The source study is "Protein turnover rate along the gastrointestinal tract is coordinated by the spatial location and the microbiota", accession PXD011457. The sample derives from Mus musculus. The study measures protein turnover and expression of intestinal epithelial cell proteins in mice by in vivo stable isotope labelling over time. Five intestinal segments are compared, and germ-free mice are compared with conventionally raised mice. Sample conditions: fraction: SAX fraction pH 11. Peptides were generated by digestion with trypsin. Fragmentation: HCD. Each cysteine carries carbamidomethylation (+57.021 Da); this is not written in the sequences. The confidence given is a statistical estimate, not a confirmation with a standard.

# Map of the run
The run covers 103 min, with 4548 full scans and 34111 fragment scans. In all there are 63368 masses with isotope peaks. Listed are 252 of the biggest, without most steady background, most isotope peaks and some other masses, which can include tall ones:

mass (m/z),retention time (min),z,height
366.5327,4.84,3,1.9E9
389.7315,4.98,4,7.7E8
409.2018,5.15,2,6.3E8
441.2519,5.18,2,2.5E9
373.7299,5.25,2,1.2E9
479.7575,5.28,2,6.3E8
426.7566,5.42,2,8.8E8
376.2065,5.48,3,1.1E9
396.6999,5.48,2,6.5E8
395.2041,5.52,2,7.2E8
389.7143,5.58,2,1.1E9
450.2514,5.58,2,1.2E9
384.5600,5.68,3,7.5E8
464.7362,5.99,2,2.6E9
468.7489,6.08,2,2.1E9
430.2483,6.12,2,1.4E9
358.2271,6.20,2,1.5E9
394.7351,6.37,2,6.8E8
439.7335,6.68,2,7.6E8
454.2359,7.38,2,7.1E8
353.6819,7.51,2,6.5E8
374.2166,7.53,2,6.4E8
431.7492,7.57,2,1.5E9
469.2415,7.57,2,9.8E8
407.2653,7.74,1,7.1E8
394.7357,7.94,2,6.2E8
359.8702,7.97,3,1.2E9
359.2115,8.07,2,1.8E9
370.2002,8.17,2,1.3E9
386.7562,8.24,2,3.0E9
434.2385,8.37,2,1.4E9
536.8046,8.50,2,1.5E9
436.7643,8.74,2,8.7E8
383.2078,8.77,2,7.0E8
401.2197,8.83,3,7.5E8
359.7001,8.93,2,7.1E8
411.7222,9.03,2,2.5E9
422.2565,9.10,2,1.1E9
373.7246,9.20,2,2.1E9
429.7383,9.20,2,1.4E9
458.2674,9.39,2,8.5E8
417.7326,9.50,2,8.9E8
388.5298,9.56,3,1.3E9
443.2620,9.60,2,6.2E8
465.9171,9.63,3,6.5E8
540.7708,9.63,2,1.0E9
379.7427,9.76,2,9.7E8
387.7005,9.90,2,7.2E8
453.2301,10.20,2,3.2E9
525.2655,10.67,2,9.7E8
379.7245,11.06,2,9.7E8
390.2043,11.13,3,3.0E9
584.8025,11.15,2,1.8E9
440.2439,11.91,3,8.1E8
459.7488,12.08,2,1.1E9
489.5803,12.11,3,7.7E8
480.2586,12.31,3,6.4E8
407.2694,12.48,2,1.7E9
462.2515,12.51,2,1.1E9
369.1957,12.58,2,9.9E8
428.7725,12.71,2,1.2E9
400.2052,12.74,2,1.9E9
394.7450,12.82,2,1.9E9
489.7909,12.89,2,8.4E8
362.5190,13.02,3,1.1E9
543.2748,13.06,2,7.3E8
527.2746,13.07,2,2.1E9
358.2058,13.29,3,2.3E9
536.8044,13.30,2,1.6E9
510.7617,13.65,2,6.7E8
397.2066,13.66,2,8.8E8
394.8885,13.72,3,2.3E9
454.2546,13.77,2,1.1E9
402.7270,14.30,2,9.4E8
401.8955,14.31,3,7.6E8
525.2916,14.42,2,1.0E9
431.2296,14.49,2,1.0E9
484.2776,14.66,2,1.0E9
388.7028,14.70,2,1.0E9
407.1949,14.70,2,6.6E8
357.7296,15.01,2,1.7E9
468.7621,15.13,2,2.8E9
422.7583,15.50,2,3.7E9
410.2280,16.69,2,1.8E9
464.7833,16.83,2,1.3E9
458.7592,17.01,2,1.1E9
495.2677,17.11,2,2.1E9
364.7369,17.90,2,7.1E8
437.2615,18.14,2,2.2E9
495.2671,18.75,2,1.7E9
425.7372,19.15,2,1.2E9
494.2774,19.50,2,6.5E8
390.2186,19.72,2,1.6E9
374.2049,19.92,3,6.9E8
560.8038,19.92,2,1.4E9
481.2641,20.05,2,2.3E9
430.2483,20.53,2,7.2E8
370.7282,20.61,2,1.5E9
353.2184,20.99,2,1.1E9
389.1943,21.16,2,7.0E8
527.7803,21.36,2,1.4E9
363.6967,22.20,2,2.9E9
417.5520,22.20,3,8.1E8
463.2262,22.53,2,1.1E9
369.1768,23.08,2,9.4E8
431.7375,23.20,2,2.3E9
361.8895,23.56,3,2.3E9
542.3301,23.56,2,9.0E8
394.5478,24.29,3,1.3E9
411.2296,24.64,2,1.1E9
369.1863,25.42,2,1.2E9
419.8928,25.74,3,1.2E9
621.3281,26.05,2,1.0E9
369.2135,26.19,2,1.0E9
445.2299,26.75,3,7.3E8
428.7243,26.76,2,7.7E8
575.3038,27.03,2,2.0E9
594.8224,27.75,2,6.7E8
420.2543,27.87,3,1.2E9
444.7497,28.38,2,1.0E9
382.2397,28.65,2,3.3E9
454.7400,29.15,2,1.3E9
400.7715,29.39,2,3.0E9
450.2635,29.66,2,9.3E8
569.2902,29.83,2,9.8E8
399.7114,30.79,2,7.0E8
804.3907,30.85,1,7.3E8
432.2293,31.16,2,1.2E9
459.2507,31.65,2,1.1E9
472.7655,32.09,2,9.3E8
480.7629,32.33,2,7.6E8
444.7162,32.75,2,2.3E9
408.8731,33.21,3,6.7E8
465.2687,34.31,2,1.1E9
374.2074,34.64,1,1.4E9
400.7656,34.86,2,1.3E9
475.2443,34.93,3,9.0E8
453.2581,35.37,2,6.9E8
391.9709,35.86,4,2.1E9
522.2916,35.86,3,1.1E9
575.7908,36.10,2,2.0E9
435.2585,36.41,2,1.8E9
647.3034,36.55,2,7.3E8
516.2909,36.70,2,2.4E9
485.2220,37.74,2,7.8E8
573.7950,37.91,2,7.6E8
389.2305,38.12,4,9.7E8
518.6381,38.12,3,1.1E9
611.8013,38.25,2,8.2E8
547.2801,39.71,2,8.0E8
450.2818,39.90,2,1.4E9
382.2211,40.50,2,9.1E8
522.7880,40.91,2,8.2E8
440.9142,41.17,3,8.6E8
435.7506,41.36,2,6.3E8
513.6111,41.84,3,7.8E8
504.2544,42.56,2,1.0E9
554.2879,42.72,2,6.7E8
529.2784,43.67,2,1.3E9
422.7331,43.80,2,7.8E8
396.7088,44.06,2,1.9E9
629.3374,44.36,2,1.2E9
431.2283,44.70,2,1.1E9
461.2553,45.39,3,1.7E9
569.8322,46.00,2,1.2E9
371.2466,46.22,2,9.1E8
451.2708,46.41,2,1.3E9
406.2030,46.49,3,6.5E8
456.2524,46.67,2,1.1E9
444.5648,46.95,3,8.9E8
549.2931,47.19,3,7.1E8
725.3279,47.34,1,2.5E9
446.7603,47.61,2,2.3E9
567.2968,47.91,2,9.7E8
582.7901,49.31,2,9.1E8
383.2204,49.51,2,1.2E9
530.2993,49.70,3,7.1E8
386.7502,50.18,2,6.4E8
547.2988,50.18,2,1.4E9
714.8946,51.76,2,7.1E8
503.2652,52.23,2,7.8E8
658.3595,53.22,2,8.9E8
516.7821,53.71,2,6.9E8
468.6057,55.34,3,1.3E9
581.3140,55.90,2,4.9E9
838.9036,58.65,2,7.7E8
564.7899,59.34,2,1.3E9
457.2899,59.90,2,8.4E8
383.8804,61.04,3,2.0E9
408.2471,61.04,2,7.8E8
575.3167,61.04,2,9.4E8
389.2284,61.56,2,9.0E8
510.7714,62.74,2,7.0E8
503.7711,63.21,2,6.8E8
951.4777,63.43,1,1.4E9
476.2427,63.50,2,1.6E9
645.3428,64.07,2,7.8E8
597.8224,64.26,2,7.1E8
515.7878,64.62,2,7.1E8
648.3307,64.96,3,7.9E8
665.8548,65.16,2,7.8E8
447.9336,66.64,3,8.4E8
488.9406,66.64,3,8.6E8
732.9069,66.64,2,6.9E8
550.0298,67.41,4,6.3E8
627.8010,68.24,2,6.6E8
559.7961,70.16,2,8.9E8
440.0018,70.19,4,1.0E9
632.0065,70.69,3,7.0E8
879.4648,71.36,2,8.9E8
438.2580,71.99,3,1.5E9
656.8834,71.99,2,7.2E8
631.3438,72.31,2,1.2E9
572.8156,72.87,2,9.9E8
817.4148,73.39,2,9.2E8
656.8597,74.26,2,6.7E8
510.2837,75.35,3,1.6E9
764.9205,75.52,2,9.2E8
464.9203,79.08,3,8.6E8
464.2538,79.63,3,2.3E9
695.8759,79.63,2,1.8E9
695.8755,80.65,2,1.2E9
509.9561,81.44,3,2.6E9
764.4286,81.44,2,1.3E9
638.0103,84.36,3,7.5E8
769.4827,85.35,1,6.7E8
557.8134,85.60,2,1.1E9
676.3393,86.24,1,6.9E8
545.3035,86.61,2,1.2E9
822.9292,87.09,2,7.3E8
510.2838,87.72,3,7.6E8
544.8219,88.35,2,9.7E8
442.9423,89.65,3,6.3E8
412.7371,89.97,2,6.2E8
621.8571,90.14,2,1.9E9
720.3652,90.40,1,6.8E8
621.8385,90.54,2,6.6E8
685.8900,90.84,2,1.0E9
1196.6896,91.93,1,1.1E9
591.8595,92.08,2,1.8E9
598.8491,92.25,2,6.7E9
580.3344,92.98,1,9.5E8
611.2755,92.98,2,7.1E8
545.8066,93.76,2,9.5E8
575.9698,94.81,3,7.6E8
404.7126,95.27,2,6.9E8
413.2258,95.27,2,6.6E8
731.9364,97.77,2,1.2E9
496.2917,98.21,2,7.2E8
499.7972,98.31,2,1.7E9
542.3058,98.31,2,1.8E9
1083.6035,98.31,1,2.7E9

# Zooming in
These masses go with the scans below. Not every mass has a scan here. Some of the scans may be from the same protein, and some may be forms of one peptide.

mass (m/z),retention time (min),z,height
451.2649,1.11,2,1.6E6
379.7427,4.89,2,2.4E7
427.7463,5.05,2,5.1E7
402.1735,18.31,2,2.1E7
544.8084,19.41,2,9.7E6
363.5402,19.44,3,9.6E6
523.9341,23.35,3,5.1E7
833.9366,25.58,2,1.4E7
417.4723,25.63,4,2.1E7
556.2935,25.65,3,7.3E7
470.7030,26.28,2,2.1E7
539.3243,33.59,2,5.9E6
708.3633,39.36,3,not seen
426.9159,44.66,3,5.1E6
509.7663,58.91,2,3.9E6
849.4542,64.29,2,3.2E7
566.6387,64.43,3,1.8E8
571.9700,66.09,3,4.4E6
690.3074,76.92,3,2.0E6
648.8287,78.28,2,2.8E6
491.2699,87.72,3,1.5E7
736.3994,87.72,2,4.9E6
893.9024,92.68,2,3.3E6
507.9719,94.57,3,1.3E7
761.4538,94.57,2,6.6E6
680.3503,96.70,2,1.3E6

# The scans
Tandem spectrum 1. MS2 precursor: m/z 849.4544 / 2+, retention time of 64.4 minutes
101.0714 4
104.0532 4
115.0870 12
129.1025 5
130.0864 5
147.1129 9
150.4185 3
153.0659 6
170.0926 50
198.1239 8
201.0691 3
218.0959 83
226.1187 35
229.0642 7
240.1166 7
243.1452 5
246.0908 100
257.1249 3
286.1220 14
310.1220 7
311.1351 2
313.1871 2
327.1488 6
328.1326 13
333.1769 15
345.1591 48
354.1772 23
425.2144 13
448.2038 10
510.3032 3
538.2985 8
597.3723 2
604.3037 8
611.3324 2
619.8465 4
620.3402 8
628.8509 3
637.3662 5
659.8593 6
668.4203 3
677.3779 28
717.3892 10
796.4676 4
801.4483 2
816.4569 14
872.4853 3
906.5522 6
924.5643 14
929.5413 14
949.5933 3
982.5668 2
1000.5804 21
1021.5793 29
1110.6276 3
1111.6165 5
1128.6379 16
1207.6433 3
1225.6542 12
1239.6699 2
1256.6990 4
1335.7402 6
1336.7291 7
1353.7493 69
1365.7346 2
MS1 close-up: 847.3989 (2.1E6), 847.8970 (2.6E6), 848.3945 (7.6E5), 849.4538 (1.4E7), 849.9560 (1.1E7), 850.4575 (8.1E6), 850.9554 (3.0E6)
Peptide candidates:
1. NMVPQQALVIRDGEK, 99%
Marked peaks: 147.1129 [y1], 333.1769 [y3], 448.2038 [y4], 604.3037 [y5], 717.3892 [y6], 816.4569 [y7], 929.5413 [y8], 1000.5804 [y9], 1128.6379 [y10], 1256.6990 [y11], 628.8509 [y11^2], 1353.7493 [y12], 677.3779 [y12^2], 246.0908 [b2], 345.1591 [b3], 1365.7346 [b12], 129.1025 [y1-H2O], 130.0864 [y1-NH3], 982.5668 [y9-H2O], 1110.6276 [y10-H2O], 1111.6165 [y10-NH3], 1239.6699 [y11-NH3], 619.8465 [y11-H2O^2], 620.3402 [y11-NH3^2], 1335.7402 [y12-H2O], 1336.7291 [y12-NH3], 229.0642 [b2-NH3], 327.1488 [b3-H2O], 328.1326 [b3-NH3], 218.0959 [a2], 198.1239 [int. PQ-CO], 226.1187 [int. PQ], 257.1249 [int. QQ], 313.1871 [int. QAL], 354.1772 [int. PQQ], 425.2144 [int. PQQA], 538.2985 [int. PQQAL], 637.3662 [int. PQQALV], 101.0714 [imm. Q], 104.0532 [imm. M]

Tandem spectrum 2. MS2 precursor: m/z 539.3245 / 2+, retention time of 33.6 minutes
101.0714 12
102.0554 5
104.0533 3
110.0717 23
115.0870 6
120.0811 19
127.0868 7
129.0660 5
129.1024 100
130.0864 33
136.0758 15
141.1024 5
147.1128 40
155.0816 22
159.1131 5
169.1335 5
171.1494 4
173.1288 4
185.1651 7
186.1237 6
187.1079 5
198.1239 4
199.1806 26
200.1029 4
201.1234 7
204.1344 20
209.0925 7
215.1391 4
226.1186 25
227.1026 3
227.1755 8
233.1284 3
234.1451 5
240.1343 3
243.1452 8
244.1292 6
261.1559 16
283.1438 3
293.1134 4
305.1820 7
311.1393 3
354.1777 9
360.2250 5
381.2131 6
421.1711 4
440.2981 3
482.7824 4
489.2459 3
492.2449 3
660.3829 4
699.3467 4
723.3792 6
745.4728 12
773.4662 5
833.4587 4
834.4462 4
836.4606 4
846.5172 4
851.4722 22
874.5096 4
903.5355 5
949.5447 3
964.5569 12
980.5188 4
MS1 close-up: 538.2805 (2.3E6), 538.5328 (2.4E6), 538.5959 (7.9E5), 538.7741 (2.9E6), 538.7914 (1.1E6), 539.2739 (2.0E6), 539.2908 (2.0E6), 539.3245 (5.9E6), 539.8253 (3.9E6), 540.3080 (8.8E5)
Peptide candidates:
1. IIGRYGLTGK, 99%
Marked peaks: 147.1128 [y1], 204.1344 [y2], 305.1820 [y3], 851.4722 [y8], 964.5569 [y9], 482.7824 [y9^2], 227.1755 [b2], 440.2981 [b4], 660.3829 [b6], 773.4662 [b7], 874.5096 [b8], 129.1024 [y1-H2O], 130.0864 [y1-NH3], 186.1237 [y2-H2O], 187.1079 [y2-NH3], 833.4587 [y8-H2O], 834.4462 [y8-NH3], 199.1806 [a2], 745.4728 [a7], 846.5172 [a8], 136.0758 [imm. Y]

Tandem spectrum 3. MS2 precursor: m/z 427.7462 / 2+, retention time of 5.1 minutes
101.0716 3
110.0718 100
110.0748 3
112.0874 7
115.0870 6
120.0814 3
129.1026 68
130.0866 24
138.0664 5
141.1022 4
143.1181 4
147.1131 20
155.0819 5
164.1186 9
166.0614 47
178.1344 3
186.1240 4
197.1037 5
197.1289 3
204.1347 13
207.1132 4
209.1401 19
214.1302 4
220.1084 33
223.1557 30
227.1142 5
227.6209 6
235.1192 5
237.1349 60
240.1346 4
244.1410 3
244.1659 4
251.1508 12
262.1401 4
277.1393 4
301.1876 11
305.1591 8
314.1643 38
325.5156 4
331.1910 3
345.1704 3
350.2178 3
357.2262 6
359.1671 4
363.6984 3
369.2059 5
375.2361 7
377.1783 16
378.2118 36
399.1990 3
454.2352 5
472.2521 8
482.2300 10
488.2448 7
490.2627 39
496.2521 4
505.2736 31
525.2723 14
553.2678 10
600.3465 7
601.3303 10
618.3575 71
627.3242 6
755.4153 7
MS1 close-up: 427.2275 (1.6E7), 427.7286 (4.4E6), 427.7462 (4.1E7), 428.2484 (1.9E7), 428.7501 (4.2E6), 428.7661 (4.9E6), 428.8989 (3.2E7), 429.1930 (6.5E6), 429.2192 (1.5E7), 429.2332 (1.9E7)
Peptide candidates:
1. VHISRDK, 99%
Marked peaks: 147.1131 [y1], 262.1401 [y2], 505.2736 [y4], 618.3575 [y5], 755.4153 [y6], 378.2118 [y6^2], 237.1349 [b2], 350.2178 [b3], 129.1026 [y1-H2O], 130.0866 [y1-NH3], 488.2448 [y4-NH3], 600.3465 [y5-H2O], 601.3303 [y5-NH3], 369.2059 [y6-H2O^2], 209.1401 [a2], 223.1557 [int. HI-CO], 244.1410 [int. SR], 251.1508 [int. HI], 357.2262 [int. ISR], 359.1671 [int. SRD], 472.2521 [int. ISRD], 110.0718 [imm. H], 112.0874 [imm. R-NH3]
Probable second peptide in the scan: GRMHAPGK, charge 2, m/z 427.23; its peaks: 204.1347 [y2], 214.1302 [b2], 301.1876 [y3], 345.1704 [b3], 482.2300 [b4], 553.2678 [b5]

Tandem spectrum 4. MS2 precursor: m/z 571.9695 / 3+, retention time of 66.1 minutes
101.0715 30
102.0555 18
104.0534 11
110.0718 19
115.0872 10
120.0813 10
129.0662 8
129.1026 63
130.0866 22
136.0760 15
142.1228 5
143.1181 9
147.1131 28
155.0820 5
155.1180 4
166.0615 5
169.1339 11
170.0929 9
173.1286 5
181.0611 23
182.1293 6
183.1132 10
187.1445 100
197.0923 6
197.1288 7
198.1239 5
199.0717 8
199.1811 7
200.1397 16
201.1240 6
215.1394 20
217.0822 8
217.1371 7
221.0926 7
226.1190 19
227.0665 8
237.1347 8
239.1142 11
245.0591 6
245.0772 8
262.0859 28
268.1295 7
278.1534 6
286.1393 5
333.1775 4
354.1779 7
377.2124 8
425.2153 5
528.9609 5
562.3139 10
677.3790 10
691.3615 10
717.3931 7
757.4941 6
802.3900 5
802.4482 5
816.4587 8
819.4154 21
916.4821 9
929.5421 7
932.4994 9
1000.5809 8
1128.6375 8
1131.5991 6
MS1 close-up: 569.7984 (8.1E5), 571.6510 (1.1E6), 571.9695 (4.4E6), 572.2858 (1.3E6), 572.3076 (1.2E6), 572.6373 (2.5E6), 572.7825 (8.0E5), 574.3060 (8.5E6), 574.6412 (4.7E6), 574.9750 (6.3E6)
Relative to scan 1, the neutral mass is about 15.99 Da heavier. Shared peaks include scan 1's y1, y3, y6, y7, y8, y9, y10 and y12^2. Shifted by that mass: that scan's b2 to 262.0859.
Peptide candidates:
1. NM[+15.9949]VPQQALVIRDGEK, 99%
Marked peaks: 147.1131 [y1], 333.1775 [y3], 717.3931 [y6], 816.4587 [y7], 929.5421 [y8], 1000.5809 [y9], 1128.6375 [y10], 677.3790 [y12^2], 262.0859 [b2], 691.3615 [b12^2], 129.1026 [y1-H2O], 130.0866 [y1-NH3], 245.0591 [b2-NH3], 101.0715 [imm. Q], 102.0555 [imm. E], 104.0534 [imm. M]
Probable second peptide in the scan: TLEDEAKTHEAQIQEMRQK, charge 4, m/z 572.04; its peaks: 215.1394 [b2], 562.3139 [y4], 819.4154 [y6], 932.4994 [y7], 1131.5991 [y9]

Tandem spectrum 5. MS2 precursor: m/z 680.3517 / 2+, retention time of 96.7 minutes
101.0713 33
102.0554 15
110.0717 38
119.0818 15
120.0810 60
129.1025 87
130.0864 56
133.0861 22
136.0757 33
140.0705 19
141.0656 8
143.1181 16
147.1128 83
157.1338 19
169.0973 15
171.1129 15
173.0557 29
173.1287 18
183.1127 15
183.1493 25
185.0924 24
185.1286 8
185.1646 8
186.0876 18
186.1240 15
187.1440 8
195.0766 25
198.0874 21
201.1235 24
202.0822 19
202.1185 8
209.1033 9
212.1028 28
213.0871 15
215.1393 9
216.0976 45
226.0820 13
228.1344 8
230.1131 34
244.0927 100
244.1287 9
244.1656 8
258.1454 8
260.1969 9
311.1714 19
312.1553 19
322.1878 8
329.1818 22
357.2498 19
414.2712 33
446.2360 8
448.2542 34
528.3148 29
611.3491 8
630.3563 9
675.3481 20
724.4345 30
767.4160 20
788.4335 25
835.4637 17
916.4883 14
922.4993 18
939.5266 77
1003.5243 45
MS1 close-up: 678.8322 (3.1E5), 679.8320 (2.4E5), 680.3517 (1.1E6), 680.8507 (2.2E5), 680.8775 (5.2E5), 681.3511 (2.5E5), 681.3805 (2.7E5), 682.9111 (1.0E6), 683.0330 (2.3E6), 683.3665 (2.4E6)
Peptide candidates:
1. GDALSQLM[+15.9949]NGPIK, 99%
Marked peaks: 147.1128 [y1], 260.1969 [y2], 357.2498 [y3], 414.2712 [y4], 528.3148 [y5], 675.3481 [y6], 788.4335 [y7], 916.4883 [y8], 1003.5243 [y9], 173.0557 [b2], 244.0927 [b3], 129.1025 [y1-H2O], 130.0864 [y1-NH3], 611.3491 [y6-CH4SO], 724.4345 [y7-CH4SO], 939.5266 [y9-CH4SO], 226.0820 [b3-H2O], 216.0976 [a3], 311.1714 [int. LSQ-H2O], 329.1818 [int. LSQ], 101.0713 [imm. Q]

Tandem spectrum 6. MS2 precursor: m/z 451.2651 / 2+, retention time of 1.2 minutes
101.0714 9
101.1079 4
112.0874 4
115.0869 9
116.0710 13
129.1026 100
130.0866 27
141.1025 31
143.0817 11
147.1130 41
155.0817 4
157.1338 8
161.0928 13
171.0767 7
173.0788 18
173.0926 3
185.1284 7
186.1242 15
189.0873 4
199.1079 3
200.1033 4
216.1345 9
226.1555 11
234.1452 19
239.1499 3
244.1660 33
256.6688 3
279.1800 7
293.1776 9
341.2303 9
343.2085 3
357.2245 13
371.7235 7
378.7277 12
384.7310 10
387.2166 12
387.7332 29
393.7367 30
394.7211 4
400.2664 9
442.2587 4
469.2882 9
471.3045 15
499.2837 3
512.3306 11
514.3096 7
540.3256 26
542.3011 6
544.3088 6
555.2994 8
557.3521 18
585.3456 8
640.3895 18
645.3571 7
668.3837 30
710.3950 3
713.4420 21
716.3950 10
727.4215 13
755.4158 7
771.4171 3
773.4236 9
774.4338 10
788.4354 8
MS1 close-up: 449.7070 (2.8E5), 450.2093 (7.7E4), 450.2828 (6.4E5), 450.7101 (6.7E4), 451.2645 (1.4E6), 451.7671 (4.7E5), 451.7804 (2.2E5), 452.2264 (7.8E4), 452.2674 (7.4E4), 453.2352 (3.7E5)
Peptide candidates:
1. LARQAQSK, 99%
Marked peaks: 147.1130 [y1], 234.1452 [y2], 788.4354 [y7], 394.7211 [y7^2], 185.1284 [b2], 341.2303 [b3], 469.2882 [b4], 540.3256 [b5], 668.3837 [b6], 755.4158 [b7], 129.1026 [y1-H2O], 130.0866 [y1-NH3], 216.1345 [y2-H2O], 771.4171 [y7-NH3], 157.1338 [a2], 512.3306 [a5], 640.3895 [a6], 727.4215 [a7], 442.2587 [precursor-H2O^2], 101.0714 [imm. Q], 101.1079 [imm. K], 112.0874 [imm. R-NH3]

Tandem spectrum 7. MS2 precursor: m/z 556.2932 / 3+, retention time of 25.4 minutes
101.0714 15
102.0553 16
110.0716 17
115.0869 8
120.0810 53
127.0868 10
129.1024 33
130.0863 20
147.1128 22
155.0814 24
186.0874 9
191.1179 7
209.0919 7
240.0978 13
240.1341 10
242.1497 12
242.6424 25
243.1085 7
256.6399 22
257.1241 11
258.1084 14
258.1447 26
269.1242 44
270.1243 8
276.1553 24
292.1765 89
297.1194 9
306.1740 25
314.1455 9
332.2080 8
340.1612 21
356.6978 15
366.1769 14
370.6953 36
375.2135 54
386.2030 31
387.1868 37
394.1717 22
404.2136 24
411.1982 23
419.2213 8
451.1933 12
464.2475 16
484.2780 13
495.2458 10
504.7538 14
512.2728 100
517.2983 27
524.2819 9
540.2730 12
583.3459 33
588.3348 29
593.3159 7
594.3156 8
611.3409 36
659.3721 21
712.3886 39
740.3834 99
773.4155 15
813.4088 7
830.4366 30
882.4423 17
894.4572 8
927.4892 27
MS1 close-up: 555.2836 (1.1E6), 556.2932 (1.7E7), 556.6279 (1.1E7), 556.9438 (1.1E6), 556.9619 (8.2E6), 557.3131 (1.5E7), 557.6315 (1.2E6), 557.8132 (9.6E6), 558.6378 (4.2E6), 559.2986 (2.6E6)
Peptide candidates:
1. FARHVEPGNAAIQEK, 99%
Marked peaks: 147.1128 [y1], 276.1553 [y2], 404.2136 [y3], 517.2983 [y4], 588.3348 [y5], 659.3721 [y6], 773.4155 [y7], 830.4366 [y8], 927.4892 [y9], 464.2475 [y9^2], 375.2135 [b3], 512.2728 [b4], 256.6399 [b4^2], 611.3409 [b5], 306.1740 [b5^2], 740.3834 [b6], 370.6953 [b6^2], 419.2213 [b7^2], 894.4572 [b8], 504.7538 [b9^2], 540.2730 [b10^2], 129.1024 [y1-H2O], 130.0863 [y1-NH3], 258.1447 [y2-H2O], 386.2030 [y3-H2O], 387.1868 [y3-NH3], 813.4088 [y8-NH3], 495.2458 [b4-NH3], 594.3156 [b5-NH3], 191.1179 [a2], 484.2780 [a4], 583.3459 [a5], 712.3886 [a6], 127.0868 [int. PG-CO], 155.0814 [int. PG], 186.0874 [int. NA], 240.0978 [int. QE-H2O], 242.1497 [int. IQ], 243.1085 [int. GNA], 257.1241 [int. NAA], 258.1084 [int. QE], 269.1242 [int. PGN], 314.1455 [int. GNAA], 340.1612 [int. PGNA], 366.1769 [int. HVE], 411.1982 [int. PGNAA], 524.2819 [int. PGNAAI], 101.0714 [imm. Q], 102.0553 [imm. E], 110.0716 [imm. H], 120.0810 [imm. F]

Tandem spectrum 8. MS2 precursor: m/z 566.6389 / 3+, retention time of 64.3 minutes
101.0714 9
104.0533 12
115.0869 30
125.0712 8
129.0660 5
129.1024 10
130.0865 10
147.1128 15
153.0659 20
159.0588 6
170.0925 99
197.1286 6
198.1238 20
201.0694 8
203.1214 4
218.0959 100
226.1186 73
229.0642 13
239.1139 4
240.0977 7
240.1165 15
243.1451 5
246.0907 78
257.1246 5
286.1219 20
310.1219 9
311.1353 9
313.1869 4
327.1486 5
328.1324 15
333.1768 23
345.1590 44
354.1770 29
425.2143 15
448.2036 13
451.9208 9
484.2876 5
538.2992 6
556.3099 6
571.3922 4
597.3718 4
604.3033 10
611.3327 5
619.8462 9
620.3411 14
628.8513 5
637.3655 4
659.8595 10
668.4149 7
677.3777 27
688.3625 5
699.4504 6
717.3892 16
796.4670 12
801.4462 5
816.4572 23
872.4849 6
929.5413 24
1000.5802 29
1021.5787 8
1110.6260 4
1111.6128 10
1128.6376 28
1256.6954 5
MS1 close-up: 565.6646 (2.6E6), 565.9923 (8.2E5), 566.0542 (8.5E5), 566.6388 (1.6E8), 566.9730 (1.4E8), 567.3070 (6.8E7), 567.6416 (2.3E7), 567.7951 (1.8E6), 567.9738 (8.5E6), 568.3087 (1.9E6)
The same neutral mass as scan 1, in a different charge state and at about the same time. Recurring here: scan 1's y6, y7, y8, y9, y10, y11, y11^2 and y12^2.
Peptide candidates:
1. NMVPQQALVIRDGEK, 99%
Marked peaks: 147.1128 [y1], 333.1768 [y3], 448.2036 [y4], 604.3033 [y5], 717.3892 [y6], 816.4572 [y7], 929.5413 [y8], 1000.5802 [y9], 1128.6376 [y10], 1256.6954 [y11], 628.8513 [y11^2], 677.3777 [y12^2], 451.9208 [y12^3], 246.0907 [b2], 345.1590 [b3], 129.1024 [y1-H2O], 130.0865 [y1-NH3], 1110.6260 [y10-H2O], 1111.6128 [y10-NH3], 556.3099 [y10-NH3^2], 619.8462 [y11-H2O^2], 620.3411 [y11-NH3^2], 229.0642 [b2-NH3], 327.1486 [b3-H2O], 328.1324 [b3-NH3], 218.0959 [a2], 197.1286 [int. VP], 198.1238 [int. PQ-CO], 226.1186 [int. PQ], 257.1246 [int. QQ], 313.1869 [int. QAL], 354.1770 [int. PQQ], 425.2143 [int. PQQA], 484.2876 [int. VIRD], 538.2992 [int. PQQAL], 637.3655 [int. PQQALV], 101.0714 [imm. Q], 104.0533 [imm. M]

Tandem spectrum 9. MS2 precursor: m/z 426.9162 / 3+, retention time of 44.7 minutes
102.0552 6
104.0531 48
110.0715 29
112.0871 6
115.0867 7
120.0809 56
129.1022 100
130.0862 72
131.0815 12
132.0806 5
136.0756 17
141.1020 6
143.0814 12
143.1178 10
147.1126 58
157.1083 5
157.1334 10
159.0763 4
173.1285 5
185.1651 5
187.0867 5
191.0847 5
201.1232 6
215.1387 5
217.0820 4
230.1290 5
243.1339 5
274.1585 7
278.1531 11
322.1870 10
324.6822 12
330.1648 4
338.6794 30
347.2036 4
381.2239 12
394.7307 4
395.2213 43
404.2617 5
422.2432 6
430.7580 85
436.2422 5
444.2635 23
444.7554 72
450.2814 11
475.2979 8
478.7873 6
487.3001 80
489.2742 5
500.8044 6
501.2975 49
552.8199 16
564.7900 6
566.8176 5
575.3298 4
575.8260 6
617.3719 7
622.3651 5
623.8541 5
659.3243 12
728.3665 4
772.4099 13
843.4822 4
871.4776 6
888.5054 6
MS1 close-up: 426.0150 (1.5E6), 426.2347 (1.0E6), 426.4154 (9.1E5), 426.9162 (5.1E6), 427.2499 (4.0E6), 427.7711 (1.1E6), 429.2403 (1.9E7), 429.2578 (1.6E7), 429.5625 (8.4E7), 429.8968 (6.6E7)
Peptide candidates:
1. RAYRELVLMK, 99%
Marked peaks: 147.1126 [y1], 278.1531 [y2], 274.1585 [b4^2], 338.6794 [b5^2], 395.2213 [b6^2], 888.5054 [b7], 444.7554 [b7^2], 501.2975 [b8^2], 566.8176 [b9^2], 129.1022 [y1-H2O], 130.0862 [y1-NH3], 552.8199 [y9-H2O^2], 659.3243 [b5-NH3], 330.1648 [b5-NH3^2], 772.4099 [b6-NH3], 871.4776 [b7-NH3], 436.2422 [b7-NH3^2], 215.1387 [int. EL-CO], 243.1339 [int. EL], 102.0552 [imm. E], 104.0531 [imm. M], 112.0871 [imm. R-NH3], 136.0756 [imm. Y]

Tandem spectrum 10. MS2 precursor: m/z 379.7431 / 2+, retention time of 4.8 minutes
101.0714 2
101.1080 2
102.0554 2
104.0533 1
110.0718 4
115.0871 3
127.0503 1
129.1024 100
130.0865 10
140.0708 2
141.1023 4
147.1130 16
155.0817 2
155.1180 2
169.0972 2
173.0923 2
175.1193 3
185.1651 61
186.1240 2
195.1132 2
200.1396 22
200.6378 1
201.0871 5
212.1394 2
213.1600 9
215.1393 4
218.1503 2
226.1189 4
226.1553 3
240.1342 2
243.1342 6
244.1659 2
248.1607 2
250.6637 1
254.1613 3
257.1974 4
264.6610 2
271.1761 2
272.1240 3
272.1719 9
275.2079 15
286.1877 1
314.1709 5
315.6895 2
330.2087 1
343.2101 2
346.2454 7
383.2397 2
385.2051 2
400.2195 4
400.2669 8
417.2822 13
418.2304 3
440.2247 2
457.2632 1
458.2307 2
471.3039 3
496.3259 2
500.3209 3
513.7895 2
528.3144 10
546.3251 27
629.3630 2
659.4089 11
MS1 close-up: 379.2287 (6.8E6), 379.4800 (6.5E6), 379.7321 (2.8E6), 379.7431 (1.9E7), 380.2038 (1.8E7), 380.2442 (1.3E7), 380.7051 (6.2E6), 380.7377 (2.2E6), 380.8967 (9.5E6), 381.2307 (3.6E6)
Peptide candidates:
1. VIEAAKK, 99%
Marked peaks: 147.1130 [y1], 275.2079 [y2], 346.2454 [y3], 417.2822 [y4], 546.3251 [y5], 659.4089 [y6], 330.2087 [y6^2], 213.1600 [b2], 129.1024 [y1-H2O], 130.0865 [y1-NH3], 257.1974 [y2-H2O], 528.3144 [y5-H2O], 264.6610 [y5-H2O^2], 185.1651 [a2], 173.0923 [int. EA-CO], 200.1396 [int. AK], 201.0871 [int. EA], 215.1393 [int. IE-CO], 243.1342 [int. IE], 271.1761 [int. AAK], 272.1240 [int. EAA], 314.1709 [int. IEA], 400.2195 [int. EAAK], 101.1080 [imm. K], 102.0554 [imm. E]

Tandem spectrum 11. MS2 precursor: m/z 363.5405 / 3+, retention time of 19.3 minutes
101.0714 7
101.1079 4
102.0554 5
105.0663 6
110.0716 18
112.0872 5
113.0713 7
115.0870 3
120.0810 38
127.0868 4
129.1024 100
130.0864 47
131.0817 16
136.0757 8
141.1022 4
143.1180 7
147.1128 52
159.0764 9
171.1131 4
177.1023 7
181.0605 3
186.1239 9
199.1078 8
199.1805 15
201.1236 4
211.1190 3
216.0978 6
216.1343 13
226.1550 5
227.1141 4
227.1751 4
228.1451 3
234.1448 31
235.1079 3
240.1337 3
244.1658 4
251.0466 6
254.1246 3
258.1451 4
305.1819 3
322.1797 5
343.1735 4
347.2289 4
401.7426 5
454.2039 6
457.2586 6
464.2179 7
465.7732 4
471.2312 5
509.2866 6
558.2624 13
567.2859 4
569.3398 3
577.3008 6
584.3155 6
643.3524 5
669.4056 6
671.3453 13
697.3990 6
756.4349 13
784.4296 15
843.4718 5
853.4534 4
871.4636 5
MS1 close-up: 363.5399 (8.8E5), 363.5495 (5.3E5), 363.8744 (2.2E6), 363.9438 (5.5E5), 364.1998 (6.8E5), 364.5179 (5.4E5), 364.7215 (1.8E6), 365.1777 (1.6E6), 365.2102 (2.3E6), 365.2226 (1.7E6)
Peptide candidates:
1. ASQARDLLSK, 99%
Marked peaks: 147.1128 [y1], 234.1448 [y2], 347.2289 [y3], 401.7426 [y7^2], 465.7732 [y8^2], 509.2866 [y9^2], 159.0764 [b2], 129.1024 [y1-H2O], 130.0864 [y1-NH3], 216.1343 [y2-H2O], 457.2586 [y8-NH3^2], 131.0817 [a2], 343.1735 [int. ARD], 471.2312 [int. QARD], 101.0714 [imm. Q], 101.1079 [imm. K], 112.0872 [imm. R-NH3]

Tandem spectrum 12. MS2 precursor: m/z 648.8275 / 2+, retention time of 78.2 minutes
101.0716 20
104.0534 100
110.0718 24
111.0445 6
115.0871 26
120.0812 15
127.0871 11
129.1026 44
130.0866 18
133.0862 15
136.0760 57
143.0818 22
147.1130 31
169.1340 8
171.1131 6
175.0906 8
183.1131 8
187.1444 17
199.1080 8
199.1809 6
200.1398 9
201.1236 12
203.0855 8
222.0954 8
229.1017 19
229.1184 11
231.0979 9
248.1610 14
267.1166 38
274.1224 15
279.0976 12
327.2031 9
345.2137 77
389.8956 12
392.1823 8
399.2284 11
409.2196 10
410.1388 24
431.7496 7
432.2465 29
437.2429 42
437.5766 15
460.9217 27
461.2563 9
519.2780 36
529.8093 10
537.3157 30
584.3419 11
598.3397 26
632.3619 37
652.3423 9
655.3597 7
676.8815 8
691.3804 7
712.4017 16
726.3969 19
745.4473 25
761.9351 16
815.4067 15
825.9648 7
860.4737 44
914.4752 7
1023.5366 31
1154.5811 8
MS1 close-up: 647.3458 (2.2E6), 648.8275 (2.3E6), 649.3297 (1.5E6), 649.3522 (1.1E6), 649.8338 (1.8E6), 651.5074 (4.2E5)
Peptide candidates:
1. AAMYDIISSPTK, 99%
Marked peaks: 147.1130 [y1], 248.1610 [y2], 345.2137 [y3], 432.2465 [y4], 519.2780 [y5], 632.3619 [y6], 745.4473 [y7], 860.4737 [y8], 1023.5366 [y9], 1154.5811 [y10], 143.0818 [b2], 274.1224 [b3], 129.1026 [y1-H2O], 130.0866 [y1-NH3], 327.2031 [y3-H2O], 115.0871 [a2], 171.1131 [int. PT-CO], 175.0906 [int. AM-CO], 183.1131 [int. IS-H2O], 199.1080 [int. PT], 201.1236 [int. IS], 203.0855 [int. AM], 229.1184 [int. DI], 279.0976 [int. YD], 392.1823 [int. YDI], 410.1388 [int. MYD], 104.0534 [imm. M], 136.0760 [imm. Y]

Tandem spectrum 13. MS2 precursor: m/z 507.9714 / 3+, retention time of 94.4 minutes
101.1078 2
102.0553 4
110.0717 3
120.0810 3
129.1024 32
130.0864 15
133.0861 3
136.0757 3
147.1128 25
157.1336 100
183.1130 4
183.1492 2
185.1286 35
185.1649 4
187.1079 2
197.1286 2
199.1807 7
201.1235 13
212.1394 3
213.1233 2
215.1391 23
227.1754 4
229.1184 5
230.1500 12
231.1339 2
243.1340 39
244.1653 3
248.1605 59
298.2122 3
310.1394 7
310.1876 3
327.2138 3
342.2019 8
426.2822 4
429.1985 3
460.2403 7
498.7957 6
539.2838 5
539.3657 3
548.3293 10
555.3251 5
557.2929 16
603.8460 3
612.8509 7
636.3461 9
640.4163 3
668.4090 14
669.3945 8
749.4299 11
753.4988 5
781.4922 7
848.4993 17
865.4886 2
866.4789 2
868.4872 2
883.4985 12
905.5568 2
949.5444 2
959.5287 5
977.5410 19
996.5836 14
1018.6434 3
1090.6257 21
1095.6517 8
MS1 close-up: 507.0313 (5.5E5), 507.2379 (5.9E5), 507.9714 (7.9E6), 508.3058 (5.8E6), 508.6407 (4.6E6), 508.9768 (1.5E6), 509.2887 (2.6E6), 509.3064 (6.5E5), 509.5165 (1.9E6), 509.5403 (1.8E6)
Peptide candidates:
1. ALLEVLGRLPPDTK, 99%
Marked peaks: 147.1128 [y1], 248.1605 [y2], 460.2403 [y4], 557.2929 [y5], 883.4985 [y8], 996.5836 [y9], 498.7957 [y9^2], 1095.6517 [y10], 548.3293 [y10^2], 612.8509 [y11^2], 669.3945 [y12^2], 185.1286 [b2], 298.2122 [b3], 129.1024 [y1-H2O], 130.0864 [y1-NH3], 230.1500 [y2-H2O], 231.1339 [y2-NH3], 539.2838 [y5-H2O], 865.4886 [y8-H2O], 866.4789 [y8-NH3], 603.8460 [y11-H2O^2], 157.1336 [a2], 199.1807 [int. LL-CO], 201.1235 [int. EV-CO], 215.1391 [int. LE-CO], 227.1754 [int. LL], 229.1184 [int. EV], 243.1340 [int. LE], 310.1394 [int. PPD], 327.2138 [int. LGR], 342.2019 [int. LEV], 426.2822 [int. VLGR], 101.1078 [imm. K], 102.0553 [imm. E]

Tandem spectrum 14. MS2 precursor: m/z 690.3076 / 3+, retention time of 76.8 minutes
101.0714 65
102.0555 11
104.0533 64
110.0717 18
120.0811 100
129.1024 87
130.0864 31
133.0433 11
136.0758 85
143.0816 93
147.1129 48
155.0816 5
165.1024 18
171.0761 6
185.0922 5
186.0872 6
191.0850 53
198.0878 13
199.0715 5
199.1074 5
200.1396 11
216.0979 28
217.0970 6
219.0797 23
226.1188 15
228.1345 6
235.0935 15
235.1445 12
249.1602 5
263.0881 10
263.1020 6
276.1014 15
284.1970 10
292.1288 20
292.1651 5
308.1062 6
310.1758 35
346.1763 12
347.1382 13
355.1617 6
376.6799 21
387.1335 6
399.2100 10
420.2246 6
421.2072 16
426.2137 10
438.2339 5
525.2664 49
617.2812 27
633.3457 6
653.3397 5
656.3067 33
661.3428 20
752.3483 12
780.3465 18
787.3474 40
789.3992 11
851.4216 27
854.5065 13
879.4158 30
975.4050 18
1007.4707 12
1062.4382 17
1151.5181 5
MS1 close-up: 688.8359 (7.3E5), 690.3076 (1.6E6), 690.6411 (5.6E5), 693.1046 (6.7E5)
Peptide candidates:
1. SMQNRYVQSGMMMSQYK, 99%
Marked peaks: 147.1129 [y1], 310.1758 [y2], 438.2339 [y3], 525.2664 [y4], 656.3067 [y5], 787.3474 [y6], 975.4050 [y8], 1062.4382 [y9], 219.0797 [b2], 347.1382 [b3], 617.2812 [b5], 780.3465 [b6], 879.4158 [b7], 1007.4707 [b8], 1151.5181 [b10], 129.1024 [y1-H2O], 130.0864 [y1-NH3], 292.1651 [y2-H2O], 420.2246 [y3-H2O], 421.2072 [y3-NH3], 191.0850 [a2], 752.3483 [a6], 851.4216 [a7], 198.0878 [int. QS-H2O], 200.1396 [int. VQ-CO], 216.0979 [int. QS], 228.1345 [int. VQ], 235.0935 [int. MM-CO], 263.0881 [int. MM], 276.1014 [int. SGM], 292.1288 [int. QY], 399.2100 [int. QNR], 101.0714 [imm. Q], 104.0533 [imm. M], 136.0758 [imm. Y]

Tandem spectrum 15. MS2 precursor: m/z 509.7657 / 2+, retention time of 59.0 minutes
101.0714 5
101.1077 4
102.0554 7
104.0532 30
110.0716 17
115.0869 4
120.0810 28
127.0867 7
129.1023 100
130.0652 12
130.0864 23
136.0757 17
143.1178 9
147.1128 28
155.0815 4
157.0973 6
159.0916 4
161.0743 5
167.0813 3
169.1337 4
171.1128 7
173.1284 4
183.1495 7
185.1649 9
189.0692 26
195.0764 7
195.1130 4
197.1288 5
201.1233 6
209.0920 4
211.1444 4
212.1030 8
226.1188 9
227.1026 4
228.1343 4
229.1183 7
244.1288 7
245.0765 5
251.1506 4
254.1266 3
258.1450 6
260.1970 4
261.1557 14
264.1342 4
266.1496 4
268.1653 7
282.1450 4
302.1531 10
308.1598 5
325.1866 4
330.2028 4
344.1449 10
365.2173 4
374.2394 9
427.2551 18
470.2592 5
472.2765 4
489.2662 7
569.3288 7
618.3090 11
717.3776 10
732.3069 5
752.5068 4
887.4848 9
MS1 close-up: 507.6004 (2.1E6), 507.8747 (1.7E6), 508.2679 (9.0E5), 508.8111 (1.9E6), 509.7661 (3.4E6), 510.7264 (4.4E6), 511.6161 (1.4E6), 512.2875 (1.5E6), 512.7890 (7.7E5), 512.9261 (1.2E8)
Peptide candidates:
1. MGLVEDLNK, 99%
Marked peaks: 147.1128 [y1], 261.1557 [y2], 374.2394 [y3], 489.2662 [y4], 618.3090 [y5], 717.3776 [y6], 887.4848 [y8], 189.0692 [b2], 302.1531 [b3], 129.1023 [y1-H2O], 130.0864 [y1-NH3], 244.1288 [y2-NH3], 161.0743 [a2], 344.1449 [int. VED], 101.1077 [imm. K], 102.0554 [imm. E], 104.0532 [imm. M]

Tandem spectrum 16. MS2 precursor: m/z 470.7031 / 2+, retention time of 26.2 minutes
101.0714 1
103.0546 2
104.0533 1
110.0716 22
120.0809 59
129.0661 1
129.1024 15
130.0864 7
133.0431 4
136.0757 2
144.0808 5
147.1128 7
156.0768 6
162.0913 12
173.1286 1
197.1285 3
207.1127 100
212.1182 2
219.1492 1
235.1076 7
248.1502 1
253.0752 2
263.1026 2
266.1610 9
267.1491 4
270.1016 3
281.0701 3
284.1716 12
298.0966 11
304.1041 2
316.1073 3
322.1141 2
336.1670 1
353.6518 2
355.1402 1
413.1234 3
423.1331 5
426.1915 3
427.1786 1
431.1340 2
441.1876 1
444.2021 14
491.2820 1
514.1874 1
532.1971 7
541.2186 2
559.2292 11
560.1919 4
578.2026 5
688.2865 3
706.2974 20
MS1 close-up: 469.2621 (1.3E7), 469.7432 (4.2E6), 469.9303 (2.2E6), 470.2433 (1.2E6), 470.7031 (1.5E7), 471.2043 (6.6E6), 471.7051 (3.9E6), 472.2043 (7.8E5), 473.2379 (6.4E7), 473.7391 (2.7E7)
Peptide candidates:
1. SFFDCHK, 99%
Marked peaks: 147.1128 [y1], 284.1716 [y2], 444.2021 [y3], 559.2292 [y4], 706.2974 [y5], 353.6518 [y5^2], 235.1076 [b2], 129.1024 [y1-H2O], 130.0864 [y1-NH3], 266.1610 [y2-H2O], 426.1915 [y3-H2O], 541.2186 [y4-H2O], 688.2865 [y5-H2O], 207.1127 [a2], 263.1026 [int. FD], 270.1016 [int. CH-CO], 298.0966 [int. CH], 413.1234 [int. DCH], 423.1331 [int. FDC], 560.1919 [int. FDCH], 110.0716 [imm. H], 120.0809 [imm. F], 133.0431 [imm. C(cam)]

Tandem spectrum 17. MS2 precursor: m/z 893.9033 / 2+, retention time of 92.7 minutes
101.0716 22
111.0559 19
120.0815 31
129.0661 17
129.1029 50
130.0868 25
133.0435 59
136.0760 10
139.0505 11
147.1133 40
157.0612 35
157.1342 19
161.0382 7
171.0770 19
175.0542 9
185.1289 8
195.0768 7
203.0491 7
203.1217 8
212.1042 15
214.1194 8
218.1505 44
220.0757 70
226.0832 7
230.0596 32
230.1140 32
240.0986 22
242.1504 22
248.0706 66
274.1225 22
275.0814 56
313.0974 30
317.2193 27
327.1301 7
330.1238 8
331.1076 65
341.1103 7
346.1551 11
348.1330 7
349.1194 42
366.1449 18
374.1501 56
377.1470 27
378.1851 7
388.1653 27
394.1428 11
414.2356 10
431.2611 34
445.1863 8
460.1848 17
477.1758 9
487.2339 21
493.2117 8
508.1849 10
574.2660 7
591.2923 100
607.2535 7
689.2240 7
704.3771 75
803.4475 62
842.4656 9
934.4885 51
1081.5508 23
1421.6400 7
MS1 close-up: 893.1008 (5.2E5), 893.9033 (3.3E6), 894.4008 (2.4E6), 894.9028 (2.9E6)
Peptide candidates:
1. CSTQNDFMVICNVAK, 99%
Marked peaks: 147.1133 [y1], 218.1505 [y2], 317.2193 [y3], 431.2611 [y4], 591.2923 [y5], 704.3771 [y6], 803.4475 [y7], 934.4885 [y8], 1081.5508 [y9], 248.0706 [b2], 349.1194 [b3], 477.1758 [b4], 129.1029 [y1-H2O], 130.0868 [y1-NH3], 414.2356 [y4-NH3], 574.2660 [y5-NH3], 230.0596 [b2-H2O], 331.1076 [b3-H2O], 689.2240 [b6-NH3], 133.0435 [a1], 220.0757 [a2], 212.1042 [int. TQ-H2O], 214.1194 [int. NV], 230.1140 [int. TQ], 274.1225 [int. IC], 275.0814 [int. CN], 374.1501 [int. CNV], 377.1470 [int. NDF], 378.1851 [int. FMV], 388.1653 [int. ICN], 394.1428 [int. DFM], 445.1863 [int. CNVA], 487.2339 [int. VICN], 493.2117 [int. DFMV], 508.1849 [int. NDFM], 101.0716 [imm. Q], 120.0815 [imm. F]

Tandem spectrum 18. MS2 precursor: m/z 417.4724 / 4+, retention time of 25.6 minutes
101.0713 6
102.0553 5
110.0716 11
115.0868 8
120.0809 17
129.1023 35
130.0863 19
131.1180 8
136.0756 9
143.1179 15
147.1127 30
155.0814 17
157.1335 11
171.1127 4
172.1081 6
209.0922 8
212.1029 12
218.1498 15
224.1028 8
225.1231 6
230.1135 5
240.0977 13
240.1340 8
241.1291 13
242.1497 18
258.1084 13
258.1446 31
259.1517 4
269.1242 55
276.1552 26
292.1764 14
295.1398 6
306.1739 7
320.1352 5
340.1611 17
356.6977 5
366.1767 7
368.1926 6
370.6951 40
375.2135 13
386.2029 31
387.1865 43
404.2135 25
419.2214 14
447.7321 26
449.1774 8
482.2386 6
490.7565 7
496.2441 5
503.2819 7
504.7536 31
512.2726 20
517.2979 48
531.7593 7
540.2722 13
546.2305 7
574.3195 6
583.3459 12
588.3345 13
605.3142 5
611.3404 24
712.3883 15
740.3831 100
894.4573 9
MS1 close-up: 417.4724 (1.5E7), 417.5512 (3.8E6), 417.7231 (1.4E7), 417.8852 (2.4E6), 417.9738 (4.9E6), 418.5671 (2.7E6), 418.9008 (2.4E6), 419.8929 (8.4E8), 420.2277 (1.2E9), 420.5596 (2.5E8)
The same neutral mass as scan 7, in a different charge state and at about the same time. Shared peaks include scan 7's b8, b9^2, b10^2, y1, y2, y3, y4 and y5.
Peptide candidates:
1. FARHVEPGNAAIQEK, 99%
Marked peaks: 147.1127 [y1], 276.1552 [y2], 404.2135 [y3], 517.2979 [y4], 259.1517 [y4^2], 588.3345 [y5], 375.2135 [b3], 512.2726 [b4], 611.3404 [b5], 306.1739 [b5^2], 740.3831 [b6], 370.6951 [b6^2], 419.2214 [b7^2], 894.4573 [b8], 447.7321 [b8^2], 504.7536 [b9^2], 540.2722 [b10^2], 129.1023 [y1-H2O], 130.0863 [y1-NH3], 258.1446 [y2-H2O], 386.2029 [y3-H2O], 387.1865 [y3-NH3], 496.2441 [b9-NH3^2], 531.7593 [b10-NH3^2], 583.3459 [a5], 712.3883 [a6], 155.0814 [int. PG], 230.1135 [int. QE-CO], 240.0977 [int. QE-H2O], 242.1497 [int. IQ], 258.1084 [int. QE], 269.1242 [int. PGN], 340.1611 [int. PGNA], 366.1767 [int. HVE], 101.0713 [imm. Q], 102.0553 [imm. E], 110.0716 [imm. H], 120.0809 [imm. F]

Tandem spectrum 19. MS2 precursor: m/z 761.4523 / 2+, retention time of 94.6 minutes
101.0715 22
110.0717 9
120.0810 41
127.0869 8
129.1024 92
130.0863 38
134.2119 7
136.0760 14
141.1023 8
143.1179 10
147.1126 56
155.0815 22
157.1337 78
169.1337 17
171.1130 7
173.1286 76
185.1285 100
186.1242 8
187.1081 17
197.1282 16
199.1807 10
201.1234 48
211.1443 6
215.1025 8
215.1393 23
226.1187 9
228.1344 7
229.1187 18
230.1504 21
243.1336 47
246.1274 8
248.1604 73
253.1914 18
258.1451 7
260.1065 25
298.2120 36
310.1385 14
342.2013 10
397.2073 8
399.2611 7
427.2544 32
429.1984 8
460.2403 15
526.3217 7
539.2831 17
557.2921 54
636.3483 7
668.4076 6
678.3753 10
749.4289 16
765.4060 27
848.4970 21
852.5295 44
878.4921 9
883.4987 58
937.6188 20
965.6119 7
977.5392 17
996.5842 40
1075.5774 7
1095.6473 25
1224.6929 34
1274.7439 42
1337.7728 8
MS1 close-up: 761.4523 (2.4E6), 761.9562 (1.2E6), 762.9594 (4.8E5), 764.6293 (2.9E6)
Same neutral mass as scan 13, in a different charge state and at about the same time. Shared peaks include scan 13's b3, y1, y2, y4, y5, y8, y9 and y10.
Peptide candidates:
1. ALLEVLGRLPPDTK, 99%
Marked peaks: 147.1126 [y1], 248.1604 [y2], 460.2403 [y4], 557.2921 [y5], 883.4987 [y8], 996.5842 [y9], 1095.6473 [y10], 1224.6929 [y11], 1337.7728 [y12], 185.1285 [b2], 298.2120 [b3], 427.2544 [b4], 526.3217 [b5], 852.5295 [b8], 965.6119 [b9], 1274.7439 [b12], 129.1024 [y1-H2O], 130.0863 [y1-NH3], 230.1504 [y2-H2O], 539.2831 [y5-H2O], 157.1337 [a2], 399.2611 [a4], 937.6188 [a9], 143.1179 [int. LG-CO], 171.1130 [int. LG], 201.1234 [int. EV-CO], 211.1443 [int. LP], 215.1393 [int. LE-CO], 229.1187 [int. EV], 243.1336 [int. LE], 310.1385 [int. PPD], 342.2013 [int. LEV]

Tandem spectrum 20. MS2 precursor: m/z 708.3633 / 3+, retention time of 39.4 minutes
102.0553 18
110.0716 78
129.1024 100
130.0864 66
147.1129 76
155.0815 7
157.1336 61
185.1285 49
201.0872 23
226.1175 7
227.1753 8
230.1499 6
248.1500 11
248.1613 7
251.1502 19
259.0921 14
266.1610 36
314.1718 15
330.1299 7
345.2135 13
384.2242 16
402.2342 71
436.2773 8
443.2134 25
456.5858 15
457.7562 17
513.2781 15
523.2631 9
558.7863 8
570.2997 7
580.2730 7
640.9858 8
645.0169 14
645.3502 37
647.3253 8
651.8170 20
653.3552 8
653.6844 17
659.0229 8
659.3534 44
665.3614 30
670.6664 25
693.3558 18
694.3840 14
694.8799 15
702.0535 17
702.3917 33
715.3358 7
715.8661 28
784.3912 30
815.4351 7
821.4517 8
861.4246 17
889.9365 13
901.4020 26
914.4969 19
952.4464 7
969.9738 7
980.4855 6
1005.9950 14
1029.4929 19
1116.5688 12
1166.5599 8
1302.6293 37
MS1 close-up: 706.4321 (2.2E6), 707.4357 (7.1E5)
Peptide candidates:
1. LAEELHKGESDVARADGPTK, 99%
Marked peaks: 147.1129 [y1], 248.1613 [y2], 345.2135 [y3], 402.2342 [y4], 815.4351 [y8], 914.4969 [y9], 457.7562 [y9^2], 1116.5688 [y11], 558.7863 [y11^2], 1302.6293 [y13], 651.8170 [y13^2], 715.8661 [y14^2], 784.3912 [y15^2], 969.9738 [y18^2], 670.6664 [y19^3], 185.1285 [b2], 314.1718 [b3], 443.2134 [b4], 693.3558 [b6], 821.4517 [b7], 861.4246 [b16^2], 889.9365 [b17^2], 129.1024 [y1-H2O], 130.0864 [y1-NH3], 230.1499 [y2-H2O], 384.2242 [y4-H2O], 157.1336 [a2], 665.3614 [a6], 155.0815 [int. GP], 201.0872 [int. AE], 251.1502 [int. LH], 259.0921 [int. EE], 266.1610 [int. HK], 330.1299 [int. AEE], 102.0553 [imm. E], 110.0716 [imm. H]

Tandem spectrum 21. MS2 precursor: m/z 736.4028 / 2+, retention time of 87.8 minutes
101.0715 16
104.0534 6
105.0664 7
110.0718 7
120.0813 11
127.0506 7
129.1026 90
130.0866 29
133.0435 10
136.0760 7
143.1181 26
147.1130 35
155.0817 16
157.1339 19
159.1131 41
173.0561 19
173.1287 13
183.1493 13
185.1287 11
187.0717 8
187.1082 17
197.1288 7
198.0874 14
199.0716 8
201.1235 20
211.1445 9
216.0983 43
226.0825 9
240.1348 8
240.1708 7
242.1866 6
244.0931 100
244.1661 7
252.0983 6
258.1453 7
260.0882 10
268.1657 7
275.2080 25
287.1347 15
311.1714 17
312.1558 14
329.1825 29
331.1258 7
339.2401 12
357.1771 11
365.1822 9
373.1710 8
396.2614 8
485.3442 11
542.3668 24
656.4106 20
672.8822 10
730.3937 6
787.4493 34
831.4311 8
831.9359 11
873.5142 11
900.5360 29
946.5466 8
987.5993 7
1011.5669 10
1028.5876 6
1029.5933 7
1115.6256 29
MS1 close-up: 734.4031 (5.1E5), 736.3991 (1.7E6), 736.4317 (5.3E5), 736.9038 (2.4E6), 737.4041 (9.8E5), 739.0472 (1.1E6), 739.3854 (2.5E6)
Compared with scan 5, the neutral mass is about 112.10 Da heavier. Shared peaks include that scan's b2, b3 and y1. Moved by the same mass: scan 5's y6 to 787.4493 (y7 here), y7 to 900.5360 (y8 here), y8 to 1028.5876 (y9 here), y9 to 1115.6256 (y10 here).
Peptide candidates:
1. GDALSQLMNGPIKK, 99%
Marked peaks: 147.1130 [y1], 275.2080 [y2], 485.3442 [y4], 542.3668 [y5], 656.4106 [y6], 787.4493 [y7], 900.5360 [y8], 1028.5876 [y9], 1115.6256 [y10], 173.0561 [b2], 244.0931 [b3], 357.1771 [b4], 129.1026 [y1-H2O], 130.0866 [y1-NH3], 1011.5669 [y9-NH3], 226.0825 [b3-H2O], 216.0983 [a3], 329.1825 [a4], 155.0817 [int. GP], 157.1339 [int. AL-CO], 173.1287 [int. LS-CO], 183.1493 [int. PI-CO], 185.1287 [int. AL], 187.0717 [int. DA], 201.1235 [int. LS], 211.1445 [int. PI], 242.1866 [int. IK], 268.1657 [int. GPI], 339.2401 [int. PIK], 396.2614 [int. GPIK], 101.0715 [imm. Q], 104.0534 [imm. M], 1029.5933 [y9 13C]

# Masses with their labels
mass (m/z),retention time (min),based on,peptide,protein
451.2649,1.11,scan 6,LARQAQSK,Abcf2
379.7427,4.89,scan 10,VIEAAKK,Hagh
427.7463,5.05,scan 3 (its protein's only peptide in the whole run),VHISRDK,Dnajb11 (rests on one peptide)
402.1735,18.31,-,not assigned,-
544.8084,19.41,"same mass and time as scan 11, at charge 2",ASQARDLLSK,Mapk10 (or a close relative)
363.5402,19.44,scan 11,ASQARDLLSK,Mapk10 (or a close relative)
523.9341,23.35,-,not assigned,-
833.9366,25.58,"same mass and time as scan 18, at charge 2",FARHVEPGNAAIQEK,Hagh
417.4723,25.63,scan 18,FARHVEPGNAAIQEK,Hagh
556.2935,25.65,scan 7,FARHVEPGNAAIQEK,Hagh
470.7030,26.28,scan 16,SFFDCHK,Scpep1
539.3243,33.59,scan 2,IIGRYGLTGK,Abcf2
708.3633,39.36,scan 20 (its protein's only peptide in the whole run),LAEELHKGESDVARADGPTK,Mms19 (rests on one peptide)
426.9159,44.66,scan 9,RAYRELVLMK,Mapk10 (or a close relative)
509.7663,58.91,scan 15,MGLVEDLNK,Nipbl
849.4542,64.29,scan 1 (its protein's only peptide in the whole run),NMVPQQALVIRDGEK,Atp1a4 (rests on one peptide)
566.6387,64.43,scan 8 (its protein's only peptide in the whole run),NMVPQQALVIRDGEK,Atp1a4 (rests on one peptide)
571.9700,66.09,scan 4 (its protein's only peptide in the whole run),NM[+15.9949]VPQQALVIRDGEK,Atp1a4 (rests on one peptide)
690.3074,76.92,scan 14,SMQNRYVQSGMMMSQYK,Nipbl
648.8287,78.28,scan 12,AAMYDIISSPTK,Nipbl
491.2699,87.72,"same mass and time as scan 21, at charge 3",GDALSQLMNGPIKK,Scpep1
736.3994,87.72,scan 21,GDALSQLMNGPIKK,Scpep1
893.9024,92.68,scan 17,CSTQNDFMVICNVAK,Nipbl
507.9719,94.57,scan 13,ALLEVLGRLPPDTK,Hagh
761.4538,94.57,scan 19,ALLEVLGRLPPDTK,Hagh
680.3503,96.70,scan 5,GDALSQLM[+15.9949]NGPIK,Scpep1

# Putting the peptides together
- Scans 2 and 6: 2 peptides of ATP-binding cassette sub-family F member 2 (Abcf2, Q99LE6). These scans cover residues 357-364 and 504-513 of its 628 residues.
- Scans 5, 16 and 21: 3 peptides of Retinoid-inducible serine carboxypeptidase (Scpep1, Q920A5). These scans cover residues 148-154 and 306-319 of its 452 residues.
- Scans 7, 10, 13, 18 and 19: 3 peptides of Hydroxyacylglutathione hydrolase, mitochondrial (Hagh, Q99KB8). These scans cover residues 85-91, 204-217 and 231-245 of its 309 residues.
- Scans 9 and 11: 2 peptides of Mitogen-activated protein kinase 10 (Mapk10, Q61831). These scans cover residues 107-116 and 329-338 of its 464 residues. Each could also come from a close relative.
- Scans 12, 14, 15 and 17: 4 peptides of Nipped-B-like protein (Nipbl, Q6KCD5). These scans cover residues 111-127, 342-353, 983-991 and 2029-2043 of its 2798 residues.